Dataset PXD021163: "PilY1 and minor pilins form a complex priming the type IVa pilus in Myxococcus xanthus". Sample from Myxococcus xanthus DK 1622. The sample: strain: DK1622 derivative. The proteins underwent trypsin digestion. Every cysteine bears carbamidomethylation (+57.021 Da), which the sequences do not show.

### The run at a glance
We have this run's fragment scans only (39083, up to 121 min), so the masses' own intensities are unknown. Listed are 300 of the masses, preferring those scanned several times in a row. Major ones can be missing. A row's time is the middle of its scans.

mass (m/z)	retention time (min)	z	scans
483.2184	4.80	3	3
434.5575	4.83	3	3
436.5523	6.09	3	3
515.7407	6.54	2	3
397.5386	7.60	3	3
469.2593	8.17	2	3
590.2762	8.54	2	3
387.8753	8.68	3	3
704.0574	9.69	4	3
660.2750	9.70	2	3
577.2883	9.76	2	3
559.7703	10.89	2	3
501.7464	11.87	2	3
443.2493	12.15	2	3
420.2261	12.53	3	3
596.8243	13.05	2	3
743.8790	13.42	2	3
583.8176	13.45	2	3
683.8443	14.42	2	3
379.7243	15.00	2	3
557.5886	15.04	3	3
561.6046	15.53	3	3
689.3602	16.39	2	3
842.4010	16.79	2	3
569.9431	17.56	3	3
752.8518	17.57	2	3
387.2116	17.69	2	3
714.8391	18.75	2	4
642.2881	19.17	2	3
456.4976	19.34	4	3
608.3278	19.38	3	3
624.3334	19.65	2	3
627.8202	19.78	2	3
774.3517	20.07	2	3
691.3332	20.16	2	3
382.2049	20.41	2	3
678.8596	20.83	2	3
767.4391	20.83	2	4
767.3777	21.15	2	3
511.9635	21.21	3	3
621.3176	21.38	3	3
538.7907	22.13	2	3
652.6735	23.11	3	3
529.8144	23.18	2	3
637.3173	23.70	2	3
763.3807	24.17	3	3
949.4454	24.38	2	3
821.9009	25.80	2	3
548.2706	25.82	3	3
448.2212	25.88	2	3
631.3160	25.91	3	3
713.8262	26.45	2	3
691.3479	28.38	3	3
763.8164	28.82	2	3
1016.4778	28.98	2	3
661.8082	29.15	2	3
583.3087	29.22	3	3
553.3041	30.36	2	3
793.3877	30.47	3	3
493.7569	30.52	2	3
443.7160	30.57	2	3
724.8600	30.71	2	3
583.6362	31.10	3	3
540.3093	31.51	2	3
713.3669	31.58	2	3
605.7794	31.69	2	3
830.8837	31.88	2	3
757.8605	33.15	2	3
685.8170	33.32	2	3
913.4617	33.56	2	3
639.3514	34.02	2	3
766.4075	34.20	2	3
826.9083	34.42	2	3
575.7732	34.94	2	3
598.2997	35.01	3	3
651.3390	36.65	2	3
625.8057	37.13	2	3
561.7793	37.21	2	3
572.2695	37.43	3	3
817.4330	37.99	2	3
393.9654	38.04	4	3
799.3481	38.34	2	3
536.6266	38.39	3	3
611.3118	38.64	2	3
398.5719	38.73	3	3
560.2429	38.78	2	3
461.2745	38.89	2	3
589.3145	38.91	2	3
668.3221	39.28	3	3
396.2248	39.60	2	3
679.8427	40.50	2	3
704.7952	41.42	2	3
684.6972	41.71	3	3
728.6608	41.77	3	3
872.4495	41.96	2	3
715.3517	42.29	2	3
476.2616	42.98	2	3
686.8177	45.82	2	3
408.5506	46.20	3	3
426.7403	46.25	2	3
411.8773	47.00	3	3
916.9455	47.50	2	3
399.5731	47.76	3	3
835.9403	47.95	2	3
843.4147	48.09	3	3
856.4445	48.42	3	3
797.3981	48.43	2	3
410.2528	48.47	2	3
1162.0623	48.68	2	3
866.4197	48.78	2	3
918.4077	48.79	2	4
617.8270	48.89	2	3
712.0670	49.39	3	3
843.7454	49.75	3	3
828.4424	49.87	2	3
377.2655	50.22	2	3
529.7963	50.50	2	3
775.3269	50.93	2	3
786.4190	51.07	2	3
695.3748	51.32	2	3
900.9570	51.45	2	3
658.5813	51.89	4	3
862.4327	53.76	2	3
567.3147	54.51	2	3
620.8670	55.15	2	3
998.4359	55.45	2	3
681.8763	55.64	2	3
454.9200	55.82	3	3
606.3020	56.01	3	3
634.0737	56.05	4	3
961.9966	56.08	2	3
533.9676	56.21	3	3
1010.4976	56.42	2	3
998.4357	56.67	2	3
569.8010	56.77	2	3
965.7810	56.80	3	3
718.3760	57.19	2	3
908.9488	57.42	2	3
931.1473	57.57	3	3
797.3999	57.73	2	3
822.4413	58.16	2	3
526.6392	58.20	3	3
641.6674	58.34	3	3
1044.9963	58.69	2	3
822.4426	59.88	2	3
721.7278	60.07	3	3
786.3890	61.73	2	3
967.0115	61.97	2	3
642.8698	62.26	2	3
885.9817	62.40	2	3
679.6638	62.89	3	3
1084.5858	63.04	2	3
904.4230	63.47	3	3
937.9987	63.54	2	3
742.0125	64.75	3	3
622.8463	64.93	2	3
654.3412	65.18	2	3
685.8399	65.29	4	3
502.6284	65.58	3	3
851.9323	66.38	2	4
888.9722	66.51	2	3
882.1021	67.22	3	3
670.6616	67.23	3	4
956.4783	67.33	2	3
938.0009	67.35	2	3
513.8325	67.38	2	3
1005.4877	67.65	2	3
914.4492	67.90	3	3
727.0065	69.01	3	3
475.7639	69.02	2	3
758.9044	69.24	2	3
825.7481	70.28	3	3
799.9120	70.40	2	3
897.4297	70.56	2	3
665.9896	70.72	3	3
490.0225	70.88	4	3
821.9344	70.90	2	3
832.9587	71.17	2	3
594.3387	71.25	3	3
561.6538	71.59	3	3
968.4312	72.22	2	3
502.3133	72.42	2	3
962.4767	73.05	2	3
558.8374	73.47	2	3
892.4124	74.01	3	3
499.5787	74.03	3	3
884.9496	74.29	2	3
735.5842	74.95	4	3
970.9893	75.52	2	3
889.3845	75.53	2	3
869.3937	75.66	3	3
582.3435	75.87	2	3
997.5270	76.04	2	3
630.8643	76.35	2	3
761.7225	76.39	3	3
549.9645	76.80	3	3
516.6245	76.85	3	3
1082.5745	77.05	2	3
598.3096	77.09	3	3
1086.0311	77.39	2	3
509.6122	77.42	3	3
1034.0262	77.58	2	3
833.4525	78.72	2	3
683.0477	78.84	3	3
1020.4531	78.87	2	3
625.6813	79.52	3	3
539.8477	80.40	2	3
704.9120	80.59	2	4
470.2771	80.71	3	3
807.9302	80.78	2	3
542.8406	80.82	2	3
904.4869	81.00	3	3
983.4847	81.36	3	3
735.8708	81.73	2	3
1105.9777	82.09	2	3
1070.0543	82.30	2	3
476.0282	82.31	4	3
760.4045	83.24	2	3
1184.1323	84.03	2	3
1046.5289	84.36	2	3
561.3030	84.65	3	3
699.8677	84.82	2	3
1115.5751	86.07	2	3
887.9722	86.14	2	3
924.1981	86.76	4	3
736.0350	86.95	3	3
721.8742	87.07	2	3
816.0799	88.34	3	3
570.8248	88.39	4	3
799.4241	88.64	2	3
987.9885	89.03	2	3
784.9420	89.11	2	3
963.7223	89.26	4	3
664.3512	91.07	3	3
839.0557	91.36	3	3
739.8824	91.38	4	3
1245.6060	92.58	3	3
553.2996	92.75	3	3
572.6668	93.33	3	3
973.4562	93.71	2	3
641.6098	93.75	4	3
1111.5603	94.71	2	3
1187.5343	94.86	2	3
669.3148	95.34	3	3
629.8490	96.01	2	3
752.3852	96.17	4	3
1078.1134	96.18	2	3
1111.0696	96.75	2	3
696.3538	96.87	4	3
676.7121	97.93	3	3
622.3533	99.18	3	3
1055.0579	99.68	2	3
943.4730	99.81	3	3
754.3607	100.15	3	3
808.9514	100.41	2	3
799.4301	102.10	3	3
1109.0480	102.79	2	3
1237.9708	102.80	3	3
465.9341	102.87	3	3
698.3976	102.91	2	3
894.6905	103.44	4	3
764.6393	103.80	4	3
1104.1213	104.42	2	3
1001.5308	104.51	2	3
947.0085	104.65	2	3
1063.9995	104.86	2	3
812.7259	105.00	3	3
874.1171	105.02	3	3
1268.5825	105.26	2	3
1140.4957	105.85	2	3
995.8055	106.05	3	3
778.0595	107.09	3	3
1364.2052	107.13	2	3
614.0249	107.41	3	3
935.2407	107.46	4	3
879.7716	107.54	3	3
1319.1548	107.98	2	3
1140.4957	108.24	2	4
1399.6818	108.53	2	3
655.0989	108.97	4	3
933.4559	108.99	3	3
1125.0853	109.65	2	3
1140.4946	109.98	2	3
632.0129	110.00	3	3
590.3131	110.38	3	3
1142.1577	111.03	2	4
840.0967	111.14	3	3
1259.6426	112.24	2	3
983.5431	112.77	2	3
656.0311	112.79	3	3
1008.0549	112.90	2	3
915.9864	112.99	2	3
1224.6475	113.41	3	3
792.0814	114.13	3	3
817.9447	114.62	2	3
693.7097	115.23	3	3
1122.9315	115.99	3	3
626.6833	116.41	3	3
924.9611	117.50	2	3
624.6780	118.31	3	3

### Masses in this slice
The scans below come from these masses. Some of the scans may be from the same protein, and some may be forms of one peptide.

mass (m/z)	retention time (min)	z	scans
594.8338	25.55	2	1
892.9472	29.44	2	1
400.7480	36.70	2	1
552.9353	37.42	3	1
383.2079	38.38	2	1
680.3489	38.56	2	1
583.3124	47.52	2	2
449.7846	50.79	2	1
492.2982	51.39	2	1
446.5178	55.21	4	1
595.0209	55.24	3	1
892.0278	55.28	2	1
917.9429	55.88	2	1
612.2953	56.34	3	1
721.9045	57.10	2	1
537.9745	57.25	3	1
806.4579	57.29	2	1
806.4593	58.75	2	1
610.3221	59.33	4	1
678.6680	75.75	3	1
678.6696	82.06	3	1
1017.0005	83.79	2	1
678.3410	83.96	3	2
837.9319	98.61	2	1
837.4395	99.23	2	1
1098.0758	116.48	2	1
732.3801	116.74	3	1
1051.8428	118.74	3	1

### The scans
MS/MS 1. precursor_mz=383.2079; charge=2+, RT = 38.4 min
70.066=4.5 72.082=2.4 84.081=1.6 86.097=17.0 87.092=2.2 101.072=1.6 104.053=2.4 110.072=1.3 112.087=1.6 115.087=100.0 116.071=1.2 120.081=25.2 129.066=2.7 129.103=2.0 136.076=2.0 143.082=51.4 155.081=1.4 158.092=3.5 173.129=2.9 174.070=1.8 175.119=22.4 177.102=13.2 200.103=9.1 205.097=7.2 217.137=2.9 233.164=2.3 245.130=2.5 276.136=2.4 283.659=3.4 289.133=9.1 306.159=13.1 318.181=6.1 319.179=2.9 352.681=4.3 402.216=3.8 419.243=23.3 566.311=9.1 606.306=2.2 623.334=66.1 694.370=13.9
Peak identities: y1 at 175.119; y2 at 306.159; y3 at 419.243; y4 at 566.311; y4++ at 283.659; y5 at 623.334; y6 at 694.370; b2 at 143.082; b3 at 200.103; y1-NH3 at 158.092; y2-NH3 at 289.133; y3-NH3 at 402.216; y5-NH3 at 606.306; a2 at 115.087; int(AG-CO) at 101.072; int(AG) at 129.066; int(GF-CO) at 177.102; int(GF) at 205.097; int(LM-CO) at 217.137; int(LM) at 245.130; int(AGF) at 276.136; int(GFL) at 318.181; Imm-L/I at 86.097; Imm-M at 104.053; Imm-R-NH3 at 112.087; Imm-F at 120.081
Likeliest peptide: AAGFLMR, firm, 99%
Protein: Phosphoglycerate kinase (pgk, Q1D8J0)

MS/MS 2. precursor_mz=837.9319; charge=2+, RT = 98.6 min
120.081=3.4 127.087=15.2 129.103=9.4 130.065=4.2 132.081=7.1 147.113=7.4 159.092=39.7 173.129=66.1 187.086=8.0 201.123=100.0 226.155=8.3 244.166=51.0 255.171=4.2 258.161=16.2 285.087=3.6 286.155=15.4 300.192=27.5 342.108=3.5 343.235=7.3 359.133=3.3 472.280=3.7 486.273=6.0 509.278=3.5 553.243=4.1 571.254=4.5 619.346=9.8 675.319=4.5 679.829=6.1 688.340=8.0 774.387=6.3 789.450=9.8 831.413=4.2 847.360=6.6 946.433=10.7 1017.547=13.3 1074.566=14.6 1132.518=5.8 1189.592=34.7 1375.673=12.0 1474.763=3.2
Peak identities: y1 at 147.113; y2 at 244.166; y3 at 343.235; y4 at 472.280; y5 at 619.346; y7 at 789.450; y9 at 1017.547; y9++ at 509.278; y10 at 1074.566; y11 at 1189.592; y12 at 1375.673; y12++ at 688.340; b2 at 201.123; b3 at 300.192; b4 at 486.273; y1-H2O at 129.103; y2-H2O at 226.155; y12-NH3++ at 679.829; a2 at 173.129; int(VW-CO) at 258.161; int(VW) at 286.155; int(WN(deam)G) at 359.133; int(PMGLFE) at 675.319; Imm-F at 120.081; Imm-W at 159.092
Likeliest peptide: TVVWN(deam)GPMGLFEVPK, firm, 99%
Protein: Phosphoglycerate kinase (pgk, Q1D8J0)

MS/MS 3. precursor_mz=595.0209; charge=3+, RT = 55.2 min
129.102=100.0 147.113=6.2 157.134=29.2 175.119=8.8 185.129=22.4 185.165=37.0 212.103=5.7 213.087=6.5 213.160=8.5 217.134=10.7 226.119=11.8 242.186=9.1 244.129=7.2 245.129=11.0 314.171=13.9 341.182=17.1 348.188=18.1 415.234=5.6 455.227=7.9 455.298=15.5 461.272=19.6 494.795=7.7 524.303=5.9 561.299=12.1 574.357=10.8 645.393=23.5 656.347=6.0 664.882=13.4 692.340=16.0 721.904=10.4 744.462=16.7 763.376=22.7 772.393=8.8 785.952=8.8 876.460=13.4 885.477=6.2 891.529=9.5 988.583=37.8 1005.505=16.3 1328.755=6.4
Peak identities: y1 at 147.113; y4 at 348.188; y5 at 461.272; y6 at 574.357; y7 at 645.393; y8 at 744.462; y9 at 891.529; y10 at 988.583; y10++ at 494.795; y13 at 1328.755; y13++ at 664.882; y14++ at 721.904; y15++ at 785.952; y15+++ at 524.303; b2 at 213.160; b4 at 455.298; y1-H2O at 129.102; a2 at 185.165; int(NP) at 212.103; int(PD) at 213.087; int(PF-CO) at 217.134; int(LK) at 242.186; int(DK) at 244.129; int(PF) at 245.129; int(PDK) at 341.182; int(PFVA) at 415.234; int(KNPD) at 455.227
Likeliest peptide: VLKNPDKPFVAILGGSK, firm, 99%
Protein: Phosphoglycerate kinase (pgk, Q1D8J0)
Probable second peptide in the scan: AIELAMSAVER (2+, m/z 595.32): y1 at 175.119; b2 at 185.129; b3 at 314.171; y5 at 561.299; y6 at 692.340; y7 at 763.376; y8 at 876.460; y9 at 1005.505

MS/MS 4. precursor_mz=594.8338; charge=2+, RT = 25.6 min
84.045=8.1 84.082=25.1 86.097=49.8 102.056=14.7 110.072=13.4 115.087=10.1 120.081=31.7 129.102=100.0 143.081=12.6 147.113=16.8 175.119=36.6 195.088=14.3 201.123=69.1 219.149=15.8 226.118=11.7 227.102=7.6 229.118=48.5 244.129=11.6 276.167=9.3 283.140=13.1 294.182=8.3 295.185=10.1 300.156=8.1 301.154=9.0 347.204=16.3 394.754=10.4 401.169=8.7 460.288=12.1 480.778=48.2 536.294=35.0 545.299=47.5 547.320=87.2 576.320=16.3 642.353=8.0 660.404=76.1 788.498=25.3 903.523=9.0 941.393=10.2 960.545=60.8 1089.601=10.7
Peak identities: y1 at 175.119; y2 at 276.167; y3 at 347.204; y4 at 460.288; y5 at 547.320; y6 at 660.404; y7 at 788.498; y7++ at 394.754; y8 at 903.523; y9 at 960.545; y9++ at 480.778; y10 at 1089.601; y10++ at 545.299; b2 at 229.118; b4 at 401.169; b6 at 642.353; y10-H2O++ at 536.294; a2 at 201.123; int(DK) at 244.129; Imm-E-H2O at 84.045; Imm-K-NH3 at 84.082; Imm-L/I at 86.097; Imm-E at 102.056
Likeliest peptide: VEGDKLSLATR, firm, 99%
Protein: Phosphoglycerate kinase (pgk, Q1D8J0)

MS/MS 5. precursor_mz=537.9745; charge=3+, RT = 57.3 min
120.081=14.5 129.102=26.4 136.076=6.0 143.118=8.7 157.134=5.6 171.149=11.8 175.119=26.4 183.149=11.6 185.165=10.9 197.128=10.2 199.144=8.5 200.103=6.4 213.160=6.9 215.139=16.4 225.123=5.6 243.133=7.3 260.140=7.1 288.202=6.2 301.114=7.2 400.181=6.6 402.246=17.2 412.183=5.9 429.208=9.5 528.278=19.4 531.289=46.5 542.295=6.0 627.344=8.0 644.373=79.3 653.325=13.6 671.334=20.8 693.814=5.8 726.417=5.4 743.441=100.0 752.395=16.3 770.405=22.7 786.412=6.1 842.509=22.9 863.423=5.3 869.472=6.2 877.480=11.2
Peak identities: y1 at 175.119; y2 at 288.202; y3 at 402.246; y4 at 531.289; y5 at 644.373; y6 at 743.441; y7 at 842.509; b2 at 243.133; b6 at 671.334; b7 at 770.405; b8 at 869.472; y5-NH3 at 627.344; y6-NH3 at 726.417; b2-H2O at 225.123; b6-H2O at 653.325; b7-H2O at 752.395; a2 at 215.139; int(VV-CO) at 171.149; int(VL-CO) at 185.165; int(VV) at 199.144; int(VL) at 213.160; int(DGQ) at 301.114; int(DGQV) at 400.181; int(KDGQ) at 429.208
Likeliest peptide: ELKDGQVVVLENLR, firm, 99%
Protein: Phosphoglycerate kinase (pgk, Q1D8J0)

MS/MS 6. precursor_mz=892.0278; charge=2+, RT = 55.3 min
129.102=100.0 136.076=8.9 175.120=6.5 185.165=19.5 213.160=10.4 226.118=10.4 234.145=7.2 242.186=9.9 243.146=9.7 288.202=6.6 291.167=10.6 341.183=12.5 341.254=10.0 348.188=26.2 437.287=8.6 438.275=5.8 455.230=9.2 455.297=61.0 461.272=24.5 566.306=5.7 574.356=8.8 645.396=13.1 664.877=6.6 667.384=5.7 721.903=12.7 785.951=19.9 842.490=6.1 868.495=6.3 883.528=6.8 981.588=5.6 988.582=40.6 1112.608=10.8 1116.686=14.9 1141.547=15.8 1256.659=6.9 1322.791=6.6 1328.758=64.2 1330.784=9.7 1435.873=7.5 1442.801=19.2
Same neutral mass as scan 3, in a different charge state and at about the same time. Recurring here: scan 3's y5, y6, y7, y10, y13, y13++, y14++ and y15++.
Peak identities: y2 at 234.145; y3 at 291.167; y4 at 348.188; y5 at 461.272; y6 at 574.356; y7 at 645.396; y10 at 988.582; y11 at 1116.686; y13 at 1328.758; y13++ at 664.877; y14 at 1442.801; y14++ at 721.903; y15++ at 785.951; y16++ at 842.490; b2 at 213.160; b3 at 341.254; b4 at 455.297; b6 at 667.384; b12 at 1322.791; b13 at 1435.873; y1-H2O at 129.102; b4-H2O at 437.287; b4-NH3 at 438.275; a2 at 185.165; int(LK) at 242.186; int(KN) at 243.146; int(PDK) at 341.183
Likeliest peptide: VLKNPDKPFVAILGGSK, firm, 99%
Protein: Phosphoglycerate kinase (pgk, Q1D8J0)

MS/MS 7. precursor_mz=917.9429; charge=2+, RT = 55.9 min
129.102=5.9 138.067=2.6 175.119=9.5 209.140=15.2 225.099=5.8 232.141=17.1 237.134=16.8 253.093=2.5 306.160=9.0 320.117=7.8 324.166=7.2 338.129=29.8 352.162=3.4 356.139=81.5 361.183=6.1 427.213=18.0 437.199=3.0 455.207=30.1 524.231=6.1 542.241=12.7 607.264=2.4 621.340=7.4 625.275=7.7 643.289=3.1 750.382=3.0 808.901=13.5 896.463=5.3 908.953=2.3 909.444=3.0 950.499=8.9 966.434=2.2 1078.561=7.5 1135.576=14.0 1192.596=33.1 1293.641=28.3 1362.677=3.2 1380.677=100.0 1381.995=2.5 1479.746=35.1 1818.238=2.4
Peak identities: y1 at 175.119; y2 at 232.141; y3 at 361.183; y5 at 621.340; y6 at 750.382; y8 at 950.499; y10 at 1078.561; y11 at 1135.576; y12 at 1192.596; y13 at 1293.641; y14 at 1380.677; y15 at 1479.746; y16++ at 808.901; b3 at 356.139; b4 at 455.207; b5 at 542.241; b6 at 643.289; y14-H2O at 1362.677; b3-H2O at 338.129; b4-H2O at 437.199; b5-H2O at 524.231; b6-H2O at 625.275; a4 at 427.213; int(HV-CO) at 209.140; int(SH) at 225.099; int(HV) at 237.134; int(SHV) at 324.166
Likeliest peptide: MSHVSTGGGASLEFLEGR, firm, 99%
Protein: Phosphoglycerate kinase (pgk, Q1D8J0)

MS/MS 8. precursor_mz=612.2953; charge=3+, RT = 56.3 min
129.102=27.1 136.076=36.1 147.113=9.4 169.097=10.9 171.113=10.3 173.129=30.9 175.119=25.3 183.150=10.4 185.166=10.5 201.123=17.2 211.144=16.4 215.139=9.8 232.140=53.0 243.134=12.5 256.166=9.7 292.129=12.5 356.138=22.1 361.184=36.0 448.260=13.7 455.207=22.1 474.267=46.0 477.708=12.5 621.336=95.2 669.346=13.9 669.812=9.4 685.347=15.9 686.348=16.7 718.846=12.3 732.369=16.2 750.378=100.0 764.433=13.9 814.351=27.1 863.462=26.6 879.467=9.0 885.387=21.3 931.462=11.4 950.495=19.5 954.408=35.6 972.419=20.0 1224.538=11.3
The same neutral mass as scan 7, in a different charge state and at about the same time. Shared peaks include that scan's b3, b4, y1, y2, y3, y5, y6 and y8.
Peak identities: y1 at 175.119; y2 at 232.140; y3 at 361.184; y4 at 474.267; y5 at 621.336; y6 at 750.378; y7 at 863.462; y8 at 950.495; b3 at 356.138; b4 at 455.207; b9 at 814.351; b10 at 885.387; b11 at 972.419; y6-H2O at 732.369; b11-H2O at 954.408; b11-H2O++ at 477.708; int(SL-CO) at 173.129; int(SL) at 201.123; int(LE-CO) at 215.139; int(LE) at 243.134
Likeliest peptide: MSHVSTGGGASLEFLEGR, firm, 99%
Protein: Phosphoglycerate kinase (pgk, Q1D8J0)

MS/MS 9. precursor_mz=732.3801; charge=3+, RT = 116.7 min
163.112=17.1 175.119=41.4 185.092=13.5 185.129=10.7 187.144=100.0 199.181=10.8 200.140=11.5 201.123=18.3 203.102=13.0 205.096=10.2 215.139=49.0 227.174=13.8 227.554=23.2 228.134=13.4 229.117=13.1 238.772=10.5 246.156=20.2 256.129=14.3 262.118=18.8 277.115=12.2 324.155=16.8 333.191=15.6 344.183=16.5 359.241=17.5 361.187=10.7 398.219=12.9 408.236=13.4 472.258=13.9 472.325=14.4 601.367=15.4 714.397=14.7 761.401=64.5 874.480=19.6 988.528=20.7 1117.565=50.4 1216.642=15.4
Peak identities: y1 at 175.119; y2 at 246.156; y3 at 359.241; y4 at 472.325; y5 at 601.367; y6 at 761.401; y7 at 874.480; y8 at 988.528; y9 at 1117.565; y10 at 1216.642; b2 at 215.139; b3 at 344.183; a2 at 187.144; int(LA) at 185.129; int(LL-CO) at 199.181; int(NL-CO) at 200.140; int(EV-CO) at 201.123; int(LL) at 227.174; int(NL) at 228.134; int(EV) at 229.117; int(PPE) at 324.155
Likeliest peptide: TLEVGGPPEVVENLCELLAR, good, 90%
Protein: Uncharacterized protein (MXAN_4340, Q1D4B0)

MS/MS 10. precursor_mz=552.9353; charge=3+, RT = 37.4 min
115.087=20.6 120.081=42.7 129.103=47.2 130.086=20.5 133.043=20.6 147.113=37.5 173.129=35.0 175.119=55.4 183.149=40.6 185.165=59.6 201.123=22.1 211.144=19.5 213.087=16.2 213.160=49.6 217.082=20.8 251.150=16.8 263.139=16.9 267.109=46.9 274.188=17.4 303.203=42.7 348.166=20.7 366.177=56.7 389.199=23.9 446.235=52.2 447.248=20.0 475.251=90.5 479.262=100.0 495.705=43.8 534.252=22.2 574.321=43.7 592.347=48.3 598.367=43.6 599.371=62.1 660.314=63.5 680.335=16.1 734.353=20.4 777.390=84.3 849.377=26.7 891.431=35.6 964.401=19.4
Peak identities: y1 at 147.113; y3 at 303.203; y5 at 475.251; y6 at 574.321; y7 at 734.353; y8 at 849.377; y9 at 964.401; b2 at 267.109; b3 at 366.177; b4 at 479.262; b5 at 592.347; y1-H2O at 129.103; y1-NH3 at 130.086; b3-H2O at 348.166; Imm-C(cam) at 133.043
Likeliest peptide: HEVILTDDCVGDGVK, firm, 99%
Protein: Phosphoglycerate kinase (pgk, Q1D8J0)

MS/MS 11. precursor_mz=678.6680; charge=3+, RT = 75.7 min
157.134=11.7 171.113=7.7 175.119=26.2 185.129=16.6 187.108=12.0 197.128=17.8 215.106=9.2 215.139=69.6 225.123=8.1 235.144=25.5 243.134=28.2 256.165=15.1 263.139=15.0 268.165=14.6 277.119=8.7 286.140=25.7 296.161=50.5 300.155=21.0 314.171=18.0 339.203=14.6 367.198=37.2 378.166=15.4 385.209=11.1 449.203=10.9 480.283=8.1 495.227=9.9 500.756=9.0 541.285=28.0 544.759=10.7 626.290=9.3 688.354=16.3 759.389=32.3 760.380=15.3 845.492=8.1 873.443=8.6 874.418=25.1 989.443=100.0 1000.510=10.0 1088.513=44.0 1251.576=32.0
Peak identities: y1 at 175.119; y5 at 541.285; y6 at 688.354; y7 at 759.389; y8 at 874.418; y9 at 989.443; y9++ at 495.227; y10 at 1088.513; y10++ at 544.759; y11 at 1251.576; y11++ at 626.290; b2 at 243.134; b3 at 314.171; b4 at 385.209; b2-H2O at 225.123; b3-H2O at 296.161; b4-H2O at 367.198; b5-H2O at 480.283; a2 at 215.139; int(LA-CO) at 157.134; int(LA) at 185.129; int(VY-CO) at 235.144; int(LAA) at 256.165; int(VY) at 263.139; int(ADV) at 286.140; int(LAD) at 300.155; int(DVY) at 378.166; int(ADVY) at 449.203
Likeliest peptide: ELAALADVYVN(deam)DAFGTAHR, firm, 99%
Protein: Phosphoglycerate kinase (pgk, Q1D8J0)

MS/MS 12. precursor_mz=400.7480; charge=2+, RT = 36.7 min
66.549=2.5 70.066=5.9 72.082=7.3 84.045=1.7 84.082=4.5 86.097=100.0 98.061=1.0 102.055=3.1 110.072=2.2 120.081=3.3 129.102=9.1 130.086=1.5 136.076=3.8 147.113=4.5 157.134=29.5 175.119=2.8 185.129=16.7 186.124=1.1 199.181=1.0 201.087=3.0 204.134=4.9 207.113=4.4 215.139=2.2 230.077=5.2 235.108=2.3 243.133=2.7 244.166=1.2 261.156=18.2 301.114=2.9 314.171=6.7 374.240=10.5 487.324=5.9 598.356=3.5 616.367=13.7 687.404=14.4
Peak identities: y1 at 147.113; y2 at 204.134; y3 at 261.156; y4 at 374.240; y5 at 487.324; y5++ at 244.166; y6 at 616.367; y7 at 687.404; b2 at 185.129; b3 at 314.171; y1-H2O at 129.102; y1-NH3 at 130.086; y2-H2O at 186.124; y6-H2O at 598.356; a2 at 157.134; int(AE) at 201.087; int(EL-CO) at 215.139; int(EL) at 243.133; Imm-E-H2O at 84.045; Imm-K-NH3 at 84.082; Imm-L/I at 86.097; Imm-E at 102.055
Likeliest peptide: LAELLGGK, firm, 99%
Protein: Phosphoglycerate kinase (pgk, Q1D8J0)

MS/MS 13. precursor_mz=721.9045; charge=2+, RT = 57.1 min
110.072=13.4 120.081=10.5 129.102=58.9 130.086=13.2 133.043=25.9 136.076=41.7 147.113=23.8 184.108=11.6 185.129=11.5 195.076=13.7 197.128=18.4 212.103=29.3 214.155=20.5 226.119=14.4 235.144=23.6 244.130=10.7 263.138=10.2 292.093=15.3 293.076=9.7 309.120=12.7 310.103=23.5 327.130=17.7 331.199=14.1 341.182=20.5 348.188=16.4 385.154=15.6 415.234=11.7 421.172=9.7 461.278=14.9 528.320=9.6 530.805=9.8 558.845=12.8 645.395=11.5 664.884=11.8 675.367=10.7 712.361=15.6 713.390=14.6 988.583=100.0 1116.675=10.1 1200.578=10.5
Compared with scan 3, this peptide measures about 340.25 Da lighter. Shared peaks include scan 3's y1, y4, y5, y7, y10 and y13++.
Peak identities: y1 at 147.113; y4 at 348.188; y5 at 461.278; y7 at 645.395; y10 at 988.583; y11 at 1116.675; y11++ at 558.845; y13++ at 664.884; b2 at 212.103; b3 at 327.130; y1-H2O at 129.102; y1-NH3 at 130.086; b2-NH3 at 195.076; b3-H2O at 309.120; b3-NH3 at 310.103; a2 at 184.108; precursor-NH3++ at 713.390; int(AI) at 185.129; int(DK) at 244.130; int(PDK) at 341.182; int(PFVA) at 415.234; int(PFVAI) at 528.320; Imm-F at 120.081
Likeliest peptide: NPDKPFVAILGGSK, firm, 99%
Protein: Phosphoglycerate kinase (pgk, Q1D8J0)

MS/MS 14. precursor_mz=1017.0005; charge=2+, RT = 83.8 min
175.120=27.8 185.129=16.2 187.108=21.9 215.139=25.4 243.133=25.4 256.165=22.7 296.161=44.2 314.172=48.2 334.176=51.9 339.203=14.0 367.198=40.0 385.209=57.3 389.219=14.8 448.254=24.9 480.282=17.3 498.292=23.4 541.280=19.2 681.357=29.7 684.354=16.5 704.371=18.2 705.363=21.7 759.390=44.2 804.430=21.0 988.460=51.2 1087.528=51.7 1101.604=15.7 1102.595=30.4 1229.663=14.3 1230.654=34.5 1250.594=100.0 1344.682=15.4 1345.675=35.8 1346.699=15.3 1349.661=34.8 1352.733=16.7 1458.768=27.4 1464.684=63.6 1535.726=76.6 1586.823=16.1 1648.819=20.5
Compared with scan 11, the neutral mass is about 1.00 Da lighter. The peaks in common include that scan's b2, b3, b4, y1, y5 and y7. Shifted by that mass: that scan's y9 to 988.460, y10 to 1087.528, y11 to 1250.594.
Peak identities: y1 at 175.120; y5 at 541.280; y7 at 759.390; y9 at 988.460; y10 at 1087.528; y11 at 1250.594; y12 at 1349.661; y13 at 1464.684; y14 at 1535.726; y15 at 1648.819; b2 at 243.133; b3 at 314.172; b4 at 385.209; b5 at 498.292; b7 at 684.354; b13 at 1345.675; b3-H2O at 296.161; b4-H2O at 367.198; b5-H2O at 480.282; a2 at 215.139; int(LA) at 185.129; int(LAA) at 256.165
Likeliest peptide: ELAALADVYVNDAFGTAHR, good, 90%
Protein: Phosphoglycerate kinase (pgk, Q1D8J0)

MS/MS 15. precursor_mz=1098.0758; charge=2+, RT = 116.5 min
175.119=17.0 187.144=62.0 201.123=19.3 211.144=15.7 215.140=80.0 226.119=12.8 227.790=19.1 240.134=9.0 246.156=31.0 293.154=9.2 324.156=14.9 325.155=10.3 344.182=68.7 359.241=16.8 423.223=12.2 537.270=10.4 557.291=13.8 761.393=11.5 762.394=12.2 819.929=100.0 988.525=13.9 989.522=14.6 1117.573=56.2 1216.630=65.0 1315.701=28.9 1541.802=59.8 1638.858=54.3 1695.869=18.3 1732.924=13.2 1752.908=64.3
Same neutral mass as scan 9, in a different charge state and at about the same time. Shared peaks include that scan's b3, y1, y2, y3, y6, y8, y9 and y10.
Peak identities: y1 at 175.119; y2 at 246.156; y3 at 359.241; y6 at 761.393; y8 at 988.525; y9 at 1117.573; y10 at 1216.630; y11 at 1315.701; y13 at 1541.802; y14 at 1638.858; y14++ at 819.929; y15 at 1695.869; y16 at 1752.908; b2 at 215.140; b3 at 344.182; b6 at 557.291; y13-H2O++ at 762.394; a2 at 187.144; int(PPE) at 324.156; int(PPEV) at 423.223; y8 isotope at 989.522
Likeliest peptide: TLEVGGPPEVVENLCELLAR, firm, 99%
Protein: Uncharacterized protein (MXAN_4340, Q1D4B0)

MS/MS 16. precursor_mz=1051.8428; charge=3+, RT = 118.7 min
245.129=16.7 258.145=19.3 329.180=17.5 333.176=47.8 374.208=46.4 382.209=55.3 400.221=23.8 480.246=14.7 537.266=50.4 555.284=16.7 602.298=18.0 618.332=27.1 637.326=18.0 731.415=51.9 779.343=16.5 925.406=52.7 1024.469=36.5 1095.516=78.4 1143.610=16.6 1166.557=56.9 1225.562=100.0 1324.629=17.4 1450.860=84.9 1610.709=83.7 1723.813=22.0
Peak identities: y3 at 333.176; y4 at 480.246; y5 at 537.266; y8 at 925.406; y9 at 1024.469; y10 at 1095.516; y11 at 1166.557; y13 at 1324.629; y17 at 1610.709; y18 at 1723.813; b3 at 258.145; b4 at 329.180; b5 at 400.221; b7 at 602.298; y7-NH3 at 779.343; b5-H2O at 382.209
Likeliest peptide: SVAAAMAINTQATTVIGGGDSAAAVEQMGFADK, good, 90%
Protein: Phosphoglycerate kinase (pgk, Q1D8J0)

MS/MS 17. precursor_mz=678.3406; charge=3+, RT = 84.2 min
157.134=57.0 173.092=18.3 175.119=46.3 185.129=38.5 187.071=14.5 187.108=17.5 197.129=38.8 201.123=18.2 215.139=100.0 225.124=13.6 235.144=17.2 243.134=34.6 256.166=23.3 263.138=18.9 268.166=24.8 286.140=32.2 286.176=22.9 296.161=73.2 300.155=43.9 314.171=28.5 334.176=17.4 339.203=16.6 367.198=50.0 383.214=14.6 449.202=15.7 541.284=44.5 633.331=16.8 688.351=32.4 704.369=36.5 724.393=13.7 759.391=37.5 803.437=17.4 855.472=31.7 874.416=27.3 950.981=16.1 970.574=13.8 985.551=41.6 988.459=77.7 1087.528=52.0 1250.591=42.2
Same neutral mass as scan 14, in a different charge state and at about the same time. The peaks in common include that scan's b2, b3, y1, y5, y7, y9, y10 and y11.
Peak identities: y1 at 175.119; y3 at 383.214; y5 at 541.284; y6 at 688.351; y7 at 759.391; y8 at 874.416; y9 at 988.459; y10 at 1087.528; y11 at 1250.591; b2 at 243.134; b3 at 314.171; b2-H2O at 225.124; b3-H2O at 296.161; b4-H2O at 367.198; a2 at 215.139; a3 at 286.176; int(LA-CO) at 157.134; int(TA) at 173.092; int(LA) at 185.129; int(AD) at 187.071; int(VY-CO) at 235.144; int(LAA) at 256.166; int(VY) at 263.138; int(ADV) at 286.140; int(LAD) at 300.155; int(ADVY) at 449.202
Likeliest peptide: ELAALADVYVNDAFGTAHR, firm, 99%
Protein: Phosphoglycerate kinase (pgk, Q1D8J0)

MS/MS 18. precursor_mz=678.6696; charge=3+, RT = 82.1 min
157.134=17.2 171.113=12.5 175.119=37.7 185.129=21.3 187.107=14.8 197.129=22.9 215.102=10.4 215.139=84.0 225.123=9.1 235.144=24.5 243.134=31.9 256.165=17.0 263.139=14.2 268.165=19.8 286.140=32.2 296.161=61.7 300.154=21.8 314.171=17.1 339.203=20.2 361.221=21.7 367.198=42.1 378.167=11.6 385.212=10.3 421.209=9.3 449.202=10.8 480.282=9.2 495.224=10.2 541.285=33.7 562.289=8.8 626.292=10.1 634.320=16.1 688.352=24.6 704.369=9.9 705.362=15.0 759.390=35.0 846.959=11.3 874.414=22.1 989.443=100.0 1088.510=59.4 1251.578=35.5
Same precursor as scan 11, but 6 min later. Recurring here: scan 11's y6, y7, y8, y9, y9++, y10, y11 and y11++.
Peak identities: y1 at 175.119; y5 at 541.285; y6 at 688.352; y7 at 759.390; y8 at 874.414; y9 at 989.443; y9++ at 495.224; y10 at 1088.510; y11 at 1251.578; y11++ at 626.292; b2 at 243.134; b3 at 314.171; b4 at 385.212; b2-H2O at 225.123; b3-H2O at 296.161; b4-H2O at 367.198; b5-H2O at 480.282; a2 at 215.139; int(LA-CO) at 157.134; int(LA) at 185.129; int(DV-CO) at 187.107; int(DV) at 215.102; int(VY-CO) at 235.144; int(LAA) at 256.165; int(VY) at 263.139; int(ADV) at 286.140; int(LAD) at 300.154; int(DVY) at 378.167; int(ADVY) at 449.202
Likeliest peptide: ELAALADVYVN(deam)DAFGTAHR, firm, 99%
Protein: Phosphoglycerate kinase (pgk, Q1D8J0)

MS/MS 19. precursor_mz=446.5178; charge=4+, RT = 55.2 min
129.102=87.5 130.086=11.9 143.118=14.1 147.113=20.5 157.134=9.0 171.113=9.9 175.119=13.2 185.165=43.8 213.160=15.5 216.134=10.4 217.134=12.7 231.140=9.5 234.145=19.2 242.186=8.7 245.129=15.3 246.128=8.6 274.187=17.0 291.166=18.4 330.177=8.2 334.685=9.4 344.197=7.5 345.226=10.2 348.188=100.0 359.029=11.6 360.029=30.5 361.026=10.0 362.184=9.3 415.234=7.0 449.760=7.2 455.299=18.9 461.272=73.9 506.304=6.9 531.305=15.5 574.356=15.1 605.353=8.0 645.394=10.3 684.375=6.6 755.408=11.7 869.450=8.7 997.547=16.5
Same neutral mass as scan 6, at another charge and at about the same time. Shared peaks include that scan's b2, b4, y2, y3, y4, y5, y6 and y7.
Peak identities: y1 at 147.113; y2 at 234.145; y3 at 291.166; y4 at 348.188; y5 at 461.272; y5++ at 231.140; y6 at 574.356; y7 at 645.394; b2 at 213.160; b4 at 455.299; b11++ at 605.353; y1-H2O at 129.102; y1-NH3 at 130.086; y2-H2O at 216.134; y4-H2O at 330.177; a2 at 185.165; int(VA-CO) at 143.118; int(VA) at 171.113; int(PF-CO) at 217.134; int(LK) at 242.186; int(PF) at 245.129; int(PFV) at 344.197; int(PFVA) at 415.234; int(PDKPFV) at 684.375
Likeliest peptide: VLKNPDKPFVAILGGSK, firm, 99%
Protein: Phosphoglycerate kinase (pgk, Q1D8J0)

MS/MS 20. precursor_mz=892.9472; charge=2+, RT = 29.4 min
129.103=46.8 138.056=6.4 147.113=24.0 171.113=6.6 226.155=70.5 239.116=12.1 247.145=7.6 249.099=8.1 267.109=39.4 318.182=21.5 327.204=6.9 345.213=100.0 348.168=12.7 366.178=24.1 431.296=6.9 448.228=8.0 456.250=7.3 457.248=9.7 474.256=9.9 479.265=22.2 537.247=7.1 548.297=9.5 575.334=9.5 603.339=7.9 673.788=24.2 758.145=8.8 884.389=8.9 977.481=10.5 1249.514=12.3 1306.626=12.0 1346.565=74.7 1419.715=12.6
Compared with scan 10, the neutral mass is about 128.10 Da heavier. Shared peaks include that scan's b2, b3, b4 and y1. Shifted by that mass: that scan's y3 to 431.296 (y4 here), y5 to 603.339 (y6 here), y8 to 977.481 (y9 here).
Peak identities: y1 at 147.113; y4 at 431.296; y6 at 603.339; y9 at 977.481; y12 at 1306.626; y13 at 1419.715; b2 at 267.109; b3 at 366.178; b4 at 479.265; y1-H2O at 129.103; b2-H2O at 249.099; b3-H2O at 348.168; a2 at 239.116
Likeliest peptide: HEVILTDDCVGDGVKK, good, 90%
Protein: Phosphoglycerate kinase (pgk, Q1D8J0)

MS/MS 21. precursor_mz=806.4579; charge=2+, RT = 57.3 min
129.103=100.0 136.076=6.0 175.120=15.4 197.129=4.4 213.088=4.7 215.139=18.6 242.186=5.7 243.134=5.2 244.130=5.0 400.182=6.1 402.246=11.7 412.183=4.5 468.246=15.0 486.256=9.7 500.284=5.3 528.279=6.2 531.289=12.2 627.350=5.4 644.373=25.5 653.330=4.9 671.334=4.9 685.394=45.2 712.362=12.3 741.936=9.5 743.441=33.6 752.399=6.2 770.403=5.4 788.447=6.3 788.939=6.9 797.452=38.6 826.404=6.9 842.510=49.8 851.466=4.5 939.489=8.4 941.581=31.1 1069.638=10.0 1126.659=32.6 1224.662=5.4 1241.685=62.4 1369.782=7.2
Same neutral mass as scan 5, in a different charge state and at about the same time. Shared peaks include that scan's b6, b7, y1, y3, y4, y5, y6 and y7.
Peak identities: y1 at 175.120; y3 at 402.246; y4 at 531.289; y5 at 644.373; y6 at 743.441; y7 at 842.510; y8 at 941.581; y9 at 1069.638; y10 at 1126.659; y11 at 1241.685; y12 at 1369.782; y12++ at 685.394; y13++ at 741.936; b2 at 243.134; b4 at 486.256; b6 at 671.334; b7 at 770.403; y5-NH3 at 627.350; y11-NH3 at 1224.662; b4-H2O at 468.246; b6-H2O at 653.330; b7-H2O at 752.399; b8-H2O at 851.466; a2 at 215.139; precursor-H2O++ at 797.452; int(LK) at 242.186; int(KD) at 244.130; int(DGQV) at 400.182
Likeliest peptide: ELKDGQVVVLENLR, firm, 99%
Protein: Phosphoglycerate kinase (pgk, Q1D8J0)
Probable second peptide in the scan: TTPDGTVLNPDDLPR (2+, m/z 805.91): y4 at 500.284; y6 at 712.362; y7 at 826.404; y8 at 939.489

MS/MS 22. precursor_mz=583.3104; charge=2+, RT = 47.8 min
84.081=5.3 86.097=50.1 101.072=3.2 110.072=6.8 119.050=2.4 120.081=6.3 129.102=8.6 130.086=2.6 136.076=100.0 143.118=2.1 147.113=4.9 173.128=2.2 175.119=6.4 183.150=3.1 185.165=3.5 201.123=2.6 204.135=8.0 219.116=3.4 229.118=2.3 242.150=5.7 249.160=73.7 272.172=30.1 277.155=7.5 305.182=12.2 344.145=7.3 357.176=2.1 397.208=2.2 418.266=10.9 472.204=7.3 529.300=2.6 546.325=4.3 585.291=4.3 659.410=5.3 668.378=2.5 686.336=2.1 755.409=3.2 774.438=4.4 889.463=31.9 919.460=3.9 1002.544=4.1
Peak identities: y1 at 147.113; y2 at 204.135; y3 at 305.182; y4 at 418.266; y5 at 546.325; y6 at 659.410; y7 at 774.438; y8 at 889.463; y9 at 1002.544; b2 at 277.155; y1-H2O at 129.102; y1-NH3 at 130.086; y5-NH3 at 529.300; a2 at 249.160; int(ID-CO) at 201.123; int(ID) at 229.118; int(LQ) at 242.150; int(IDD) at 344.145; int(DLQ) at 357.176; int(DDLQ) at 472.204; Imm-K-NH3 at 84.081; Imm-L/I at 86.097; Imm-Q at 101.072; Imm-Y at 136.076
Likeliest peptide: YIDDLQLTGK, firm, 99%
Protein: Phosphoglycerate kinase (pgk, Q1D8J0)

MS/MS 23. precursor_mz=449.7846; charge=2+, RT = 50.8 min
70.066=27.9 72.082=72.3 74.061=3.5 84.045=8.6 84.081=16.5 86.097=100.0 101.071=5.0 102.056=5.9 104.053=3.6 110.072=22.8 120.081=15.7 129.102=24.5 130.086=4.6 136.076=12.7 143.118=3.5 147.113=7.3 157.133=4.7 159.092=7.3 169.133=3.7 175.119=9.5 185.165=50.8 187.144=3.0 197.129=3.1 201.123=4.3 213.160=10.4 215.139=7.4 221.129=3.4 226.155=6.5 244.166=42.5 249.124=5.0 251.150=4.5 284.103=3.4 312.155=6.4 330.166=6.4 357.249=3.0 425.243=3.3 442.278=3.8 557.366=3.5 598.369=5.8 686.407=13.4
Peak identities: y1 at 147.113; y2 at 244.166; y3 at 357.249; y5 at 557.366; y6 at 686.407; b2 at 213.160; y1-H2O at 129.102; y1-NH3 at 130.086; y2-H2O at 226.155; a2 at 185.165; int(SL) at 201.123; int(IES-H2O) at 312.155; int(IES) at 330.166; Imm-P at 70.066; Imm-V at 72.082; Imm-E-H2O at 84.045; Imm-K-NH3 at 84.081; Imm-L/I at 86.097; Imm-E at 102.056
Likeliest peptide: VIESLLPK, firm, 99%
Protein: Phosphoglycerate kinase (pgk, Q1D8J0)

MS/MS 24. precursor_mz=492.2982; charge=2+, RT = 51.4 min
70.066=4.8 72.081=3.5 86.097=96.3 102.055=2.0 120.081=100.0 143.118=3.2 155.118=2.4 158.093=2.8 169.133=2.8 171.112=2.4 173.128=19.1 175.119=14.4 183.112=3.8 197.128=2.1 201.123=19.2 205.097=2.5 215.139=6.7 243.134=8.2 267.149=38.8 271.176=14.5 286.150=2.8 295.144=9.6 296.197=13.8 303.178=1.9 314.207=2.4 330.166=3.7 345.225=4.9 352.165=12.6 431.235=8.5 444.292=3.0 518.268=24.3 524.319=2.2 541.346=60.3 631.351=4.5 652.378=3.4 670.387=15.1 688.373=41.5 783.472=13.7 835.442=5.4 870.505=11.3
Peak identities: y1 at 175.119; y3 at 345.225; y4 at 444.292; y5 at 541.346; y5++ at 271.176; y6 at 670.387; y7 at 783.472; y8 at 870.505; b2 at 201.123; b3 at 314.207; y1-NH3 at 158.093; y5-NH3 at 524.319; y6-H2O at 652.378; b2-H2O at 183.112; b3-H2O at 296.197; a2 at 173.128; int(VA-CO) at 143.118; int(PV-CO) at 169.133; int(VA) at 171.112; int(PV) at 197.128; int(LE-CO) at 215.139; int(LE) at 243.134; int(SLE) at 330.166; Imm-P at 70.066; Imm-V at 72.081; Imm-L/I at 86.097; Imm-E at 102.055
Likeliest peptide: LSLEPVAVR, firm, 99%
Protein: Phosphoglycerate kinase (pgk, Q1D8J0)
Probable second peptide in the scan: FFGLSGAGAR (2+, m/z 491.76): b2 at 295.144; y3 at 303.178; b3 at 352.165; y5 at 431.235; y6 at 518.268; y7 at 631.351; y8 at 688.373; y9 at 835.442

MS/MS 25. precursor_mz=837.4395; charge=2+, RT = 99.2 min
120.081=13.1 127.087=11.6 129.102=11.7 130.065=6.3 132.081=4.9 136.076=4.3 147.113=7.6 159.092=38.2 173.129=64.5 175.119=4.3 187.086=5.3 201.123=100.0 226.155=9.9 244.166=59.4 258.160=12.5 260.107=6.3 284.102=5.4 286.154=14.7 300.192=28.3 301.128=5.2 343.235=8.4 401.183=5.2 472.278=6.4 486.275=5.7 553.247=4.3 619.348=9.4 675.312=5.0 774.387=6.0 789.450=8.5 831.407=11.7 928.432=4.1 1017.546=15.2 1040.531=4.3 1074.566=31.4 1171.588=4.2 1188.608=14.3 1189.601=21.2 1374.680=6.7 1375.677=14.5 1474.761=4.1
Relative to scan 2, the neutral mass is about 0.98 Da lighter. Recurring here: scan 2's y1, y2, y3, y4, y5, y7, y9 and y10. Moved by the same mass: scan 2's y11 to 1188.608, y12 to 1374.680.
Peak identities: y1 at 147.113; y2 at 244.166; y3 at 343.235; y4 at 472.278; y5 at 619.348; y7 at 789.450; y9 at 1017.546; y10 at 1074.566; y11 at 1188.608; y12 at 1374.680; b2 at 201.123; b3 at 300.192; b4 at 486.275; y1-H2O at 129.102; y2-H2O at 226.155; y11-NH3 at 1171.588; a2 at 173.129; int(VW-CO) at 258.160; int(VW) at 286.154; int(WN) at 301.128; Imm-F at 120.081; Imm-W at 159.092
Likeliest peptide: TVVWNGPMGLFEVPK, firm, 99%
Protein: Phosphoglycerate kinase (pgk, Q1D8J0)

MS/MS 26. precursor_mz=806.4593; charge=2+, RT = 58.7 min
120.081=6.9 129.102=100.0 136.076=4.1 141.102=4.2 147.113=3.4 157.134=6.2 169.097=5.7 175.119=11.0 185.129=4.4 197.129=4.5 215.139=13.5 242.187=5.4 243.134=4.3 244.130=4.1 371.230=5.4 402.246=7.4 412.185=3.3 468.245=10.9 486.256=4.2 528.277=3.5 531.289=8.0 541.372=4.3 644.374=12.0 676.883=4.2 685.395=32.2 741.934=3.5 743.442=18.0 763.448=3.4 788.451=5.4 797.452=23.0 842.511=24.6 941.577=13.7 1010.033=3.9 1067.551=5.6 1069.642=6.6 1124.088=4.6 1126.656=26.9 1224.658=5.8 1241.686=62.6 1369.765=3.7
The same neutral mass as scan 5, in a different charge state. Shared peaks include that scan's b2, y1, y3, y4, y5, y6 and y7.
Peak identities: y1 at 175.119; y3 at 402.246; y4 at 531.289; y5 at 644.374; y6 at 743.442; y7 at 842.511; y8 at 941.577; y9 at 1069.642; y10 at 1126.656; y11 at 1241.686; y12++ at 685.395; y13++ at 741.934; b2 at 243.134; b3 at 371.230; b4 at 486.256; y11-NH3 at 1224.658; y12-NH3++ at 676.883; b4-H2O at 468.245; a2 at 215.139; precursor-H2O++ at 797.452; int(LK) at 242.187; int(KD) at 244.130
Likeliest peptide: ELKDGQVVVLENLR, firm, 99%
Protein: Phosphoglycerate kinase (pgk, Q1D8J0)

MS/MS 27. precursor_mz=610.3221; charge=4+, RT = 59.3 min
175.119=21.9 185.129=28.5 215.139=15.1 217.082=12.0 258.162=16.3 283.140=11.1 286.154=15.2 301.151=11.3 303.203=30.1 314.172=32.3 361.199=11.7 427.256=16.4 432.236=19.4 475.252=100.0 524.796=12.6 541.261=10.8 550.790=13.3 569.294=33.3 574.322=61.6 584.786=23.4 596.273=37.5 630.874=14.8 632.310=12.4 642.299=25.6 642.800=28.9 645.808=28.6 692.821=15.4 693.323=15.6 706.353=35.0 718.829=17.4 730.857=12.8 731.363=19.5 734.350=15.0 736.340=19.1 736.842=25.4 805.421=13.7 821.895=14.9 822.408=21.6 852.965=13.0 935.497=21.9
Relative to scan 10, this peptide measures about 781.48 Da heavier. The peaks in common include scan 10's y3, y5, y6 and y7.
Peak identities: y3 at 303.203; y5 at 475.252; y6 at 574.322; y7 at 734.350; b2 at 185.129; b3 at 314.172; b4 at 427.256; b10++ at 524.796; b12++ at 630.874; b16++ at 852.965
Likeliest peptide: LAELLGGKHEVILTDDCVGDGVK, good, 90%
Protein: Phosphoglycerate kinase (pgk, Q1D8J0)
Probable second peptide in the scan: NKDFTDRDAQVLGLSTDSEFVHHAWR (5+, m/z 609.70): y1 at 175.119; y2 at 361.199; y3 at 432.236; y4 at 569.294; y5 at 706.353; y6 at 805.421

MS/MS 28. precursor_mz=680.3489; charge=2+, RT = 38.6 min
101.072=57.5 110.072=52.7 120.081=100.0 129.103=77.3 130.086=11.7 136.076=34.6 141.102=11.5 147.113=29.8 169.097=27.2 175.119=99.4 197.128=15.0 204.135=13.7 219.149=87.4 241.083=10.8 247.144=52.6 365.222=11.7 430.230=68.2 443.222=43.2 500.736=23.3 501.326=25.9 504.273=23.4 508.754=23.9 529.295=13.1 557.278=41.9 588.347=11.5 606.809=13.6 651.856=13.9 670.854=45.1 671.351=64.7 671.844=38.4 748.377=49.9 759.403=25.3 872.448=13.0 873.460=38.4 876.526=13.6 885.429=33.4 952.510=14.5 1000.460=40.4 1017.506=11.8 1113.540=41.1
Peak identities: y1 at 175.119; y5 at 588.347; y6 at 748.377; y7 at 885.429; y7++ at 443.222; y8 at 1000.460; y8++ at 500.736; y9 at 1113.540; y9++ at 557.278; y10++ at 606.809; b2 at 247.144; a2 at 219.149; Imm-Q at 101.072; Imm-H at 110.072; Imm-F at 120.081
Likeliest peptide: FVLDHCQATLR, firm, 99%
Protein: Uncharacterized protein (MXAN_4340, Q1D4B0)

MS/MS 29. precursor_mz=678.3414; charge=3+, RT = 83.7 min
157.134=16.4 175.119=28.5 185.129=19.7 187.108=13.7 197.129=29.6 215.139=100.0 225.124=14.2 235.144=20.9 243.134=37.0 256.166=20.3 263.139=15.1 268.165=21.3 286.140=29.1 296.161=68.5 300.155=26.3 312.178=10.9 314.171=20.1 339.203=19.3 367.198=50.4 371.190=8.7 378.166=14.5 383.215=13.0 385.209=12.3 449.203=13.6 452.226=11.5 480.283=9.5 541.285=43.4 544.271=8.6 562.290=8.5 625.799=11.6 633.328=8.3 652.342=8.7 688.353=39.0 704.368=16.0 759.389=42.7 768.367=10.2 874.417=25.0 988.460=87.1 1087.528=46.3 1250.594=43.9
The same precursor as scan 17. Recurring here: that scan's y3, y5, y6, y7, y8, y9, y10 and y11.
Peak identities: y1 at 175.119; y2 at 312.178; y3 at 383.215; y5 at 541.285; y6 at 688.353; y7 at 759.389; y8 at 874.417; y9 at 988.460; y10 at 1087.528; y10++ at 544.271; y11 at 1250.594; y11++ at 625.799; y14++ at 768.367; b2 at 243.134; b3 at 314.171; b4 at 385.209; y7-H2O++ at 371.190; b2-H2O at 225.124; b3-H2O at 296.161; b4-H2O at 367.198; b5-H2O at 480.283; a2 at 215.139; int(LA-CO) at 157.134; int(LA) at 185.129; int(VY-CO) at 235.144; int(LAA) at 256.166; int(VY) at 263.139; int(ADV) at 286.140; int(LAD) at 300.155; int(DVY) at 378.166; int(ADVY) at 449.203
Likeliest peptide: ELAALADVYVNDAFGTAHR, firm, 99%
Protein: Phosphoglycerate kinase (pgk, Q1D8J0)

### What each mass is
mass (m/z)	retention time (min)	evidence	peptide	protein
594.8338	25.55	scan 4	VEGDKLSLATR	pgk
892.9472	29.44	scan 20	HEVILTDDCVGDGVKK	pgk
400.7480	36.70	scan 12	LAELLGGK	pgk
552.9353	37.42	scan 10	HEVILTDDCVGDGVK	pgk
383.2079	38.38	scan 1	AAGFLMR	pgk
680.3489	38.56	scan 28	FVLDHCQATLR	Uncharacterized protein (Q1D4B0)
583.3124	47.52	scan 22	YIDDLQLTGK	pgk
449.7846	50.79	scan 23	VIESLLPK	pgk
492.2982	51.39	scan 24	LSLEPVAVR	pgk
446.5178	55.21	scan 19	VLKNPDKPFVAILGGSK	pgk
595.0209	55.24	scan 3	VLKNPDKPFVAILGGSK	pgk
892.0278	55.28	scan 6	VLKNPDKPFVAILGGSK	pgk
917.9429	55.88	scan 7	MSHVSTGGGASLEFLEGR	pgk
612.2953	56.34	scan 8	MSHVSTGGGASLEFLEGR	pgk
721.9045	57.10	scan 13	NPDKPFVAILGGSK	pgk
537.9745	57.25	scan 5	ELKDGQVVVLENLR	pgk
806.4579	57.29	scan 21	ELKDGQVVVLENLR	pgk
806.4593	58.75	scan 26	ELKDGQVVVLENLR	pgk
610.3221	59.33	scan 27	LAELLGGKHEVILTDDCVGDGVK	pgk
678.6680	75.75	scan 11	ELAALADVYVN(deam)DAFGTAHR	pgk
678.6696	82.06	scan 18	ELAALADVYVN(deam)DAFGTAHR	pgk
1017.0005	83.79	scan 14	ELAALADVYVNDAFGTAHR	pgk
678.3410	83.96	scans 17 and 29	ELAALADVYVNDAFGTAHR	pgk
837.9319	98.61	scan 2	TVVWN(deam)GPMGLFEVPK	pgk
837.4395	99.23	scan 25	TVVWNGPMGLFEVPK	pgk
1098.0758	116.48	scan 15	TLEVGGPPEVVENLCELLAR	Uncharacterized protein (Q1D4B0)
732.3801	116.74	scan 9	TLEVGGPPEVVENLCELLAR	Uncharacterized protein (Q1D4B0)
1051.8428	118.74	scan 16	SVAAAMAINTQATTVIGGGDSAAAVEQMGFADK	pgk

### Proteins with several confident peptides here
- Scans 1, 2, 3, 4, 5, 6, 7, 8, 10, 11, 12, 13, 14, 16, 17, 18, 19, 20, 21, 22, 23, 24, 25, 26, 27 and 29: 16 peptides of Phosphoglycerate kinase (pgk, Q1D8J0). These scans cover residues 4-13, 69-101, 105-118, 133-151, 167-173, 182-198, 205-212, 239-249, 313-327 and 334-384 of its 395 residues.
- Scans 9, 15 and 28: 2 peptides of Uncharacterized protein (MXAN_4340, Q1D4B0). These scans cover residues 265-284 and 316-326 of its 772 residues.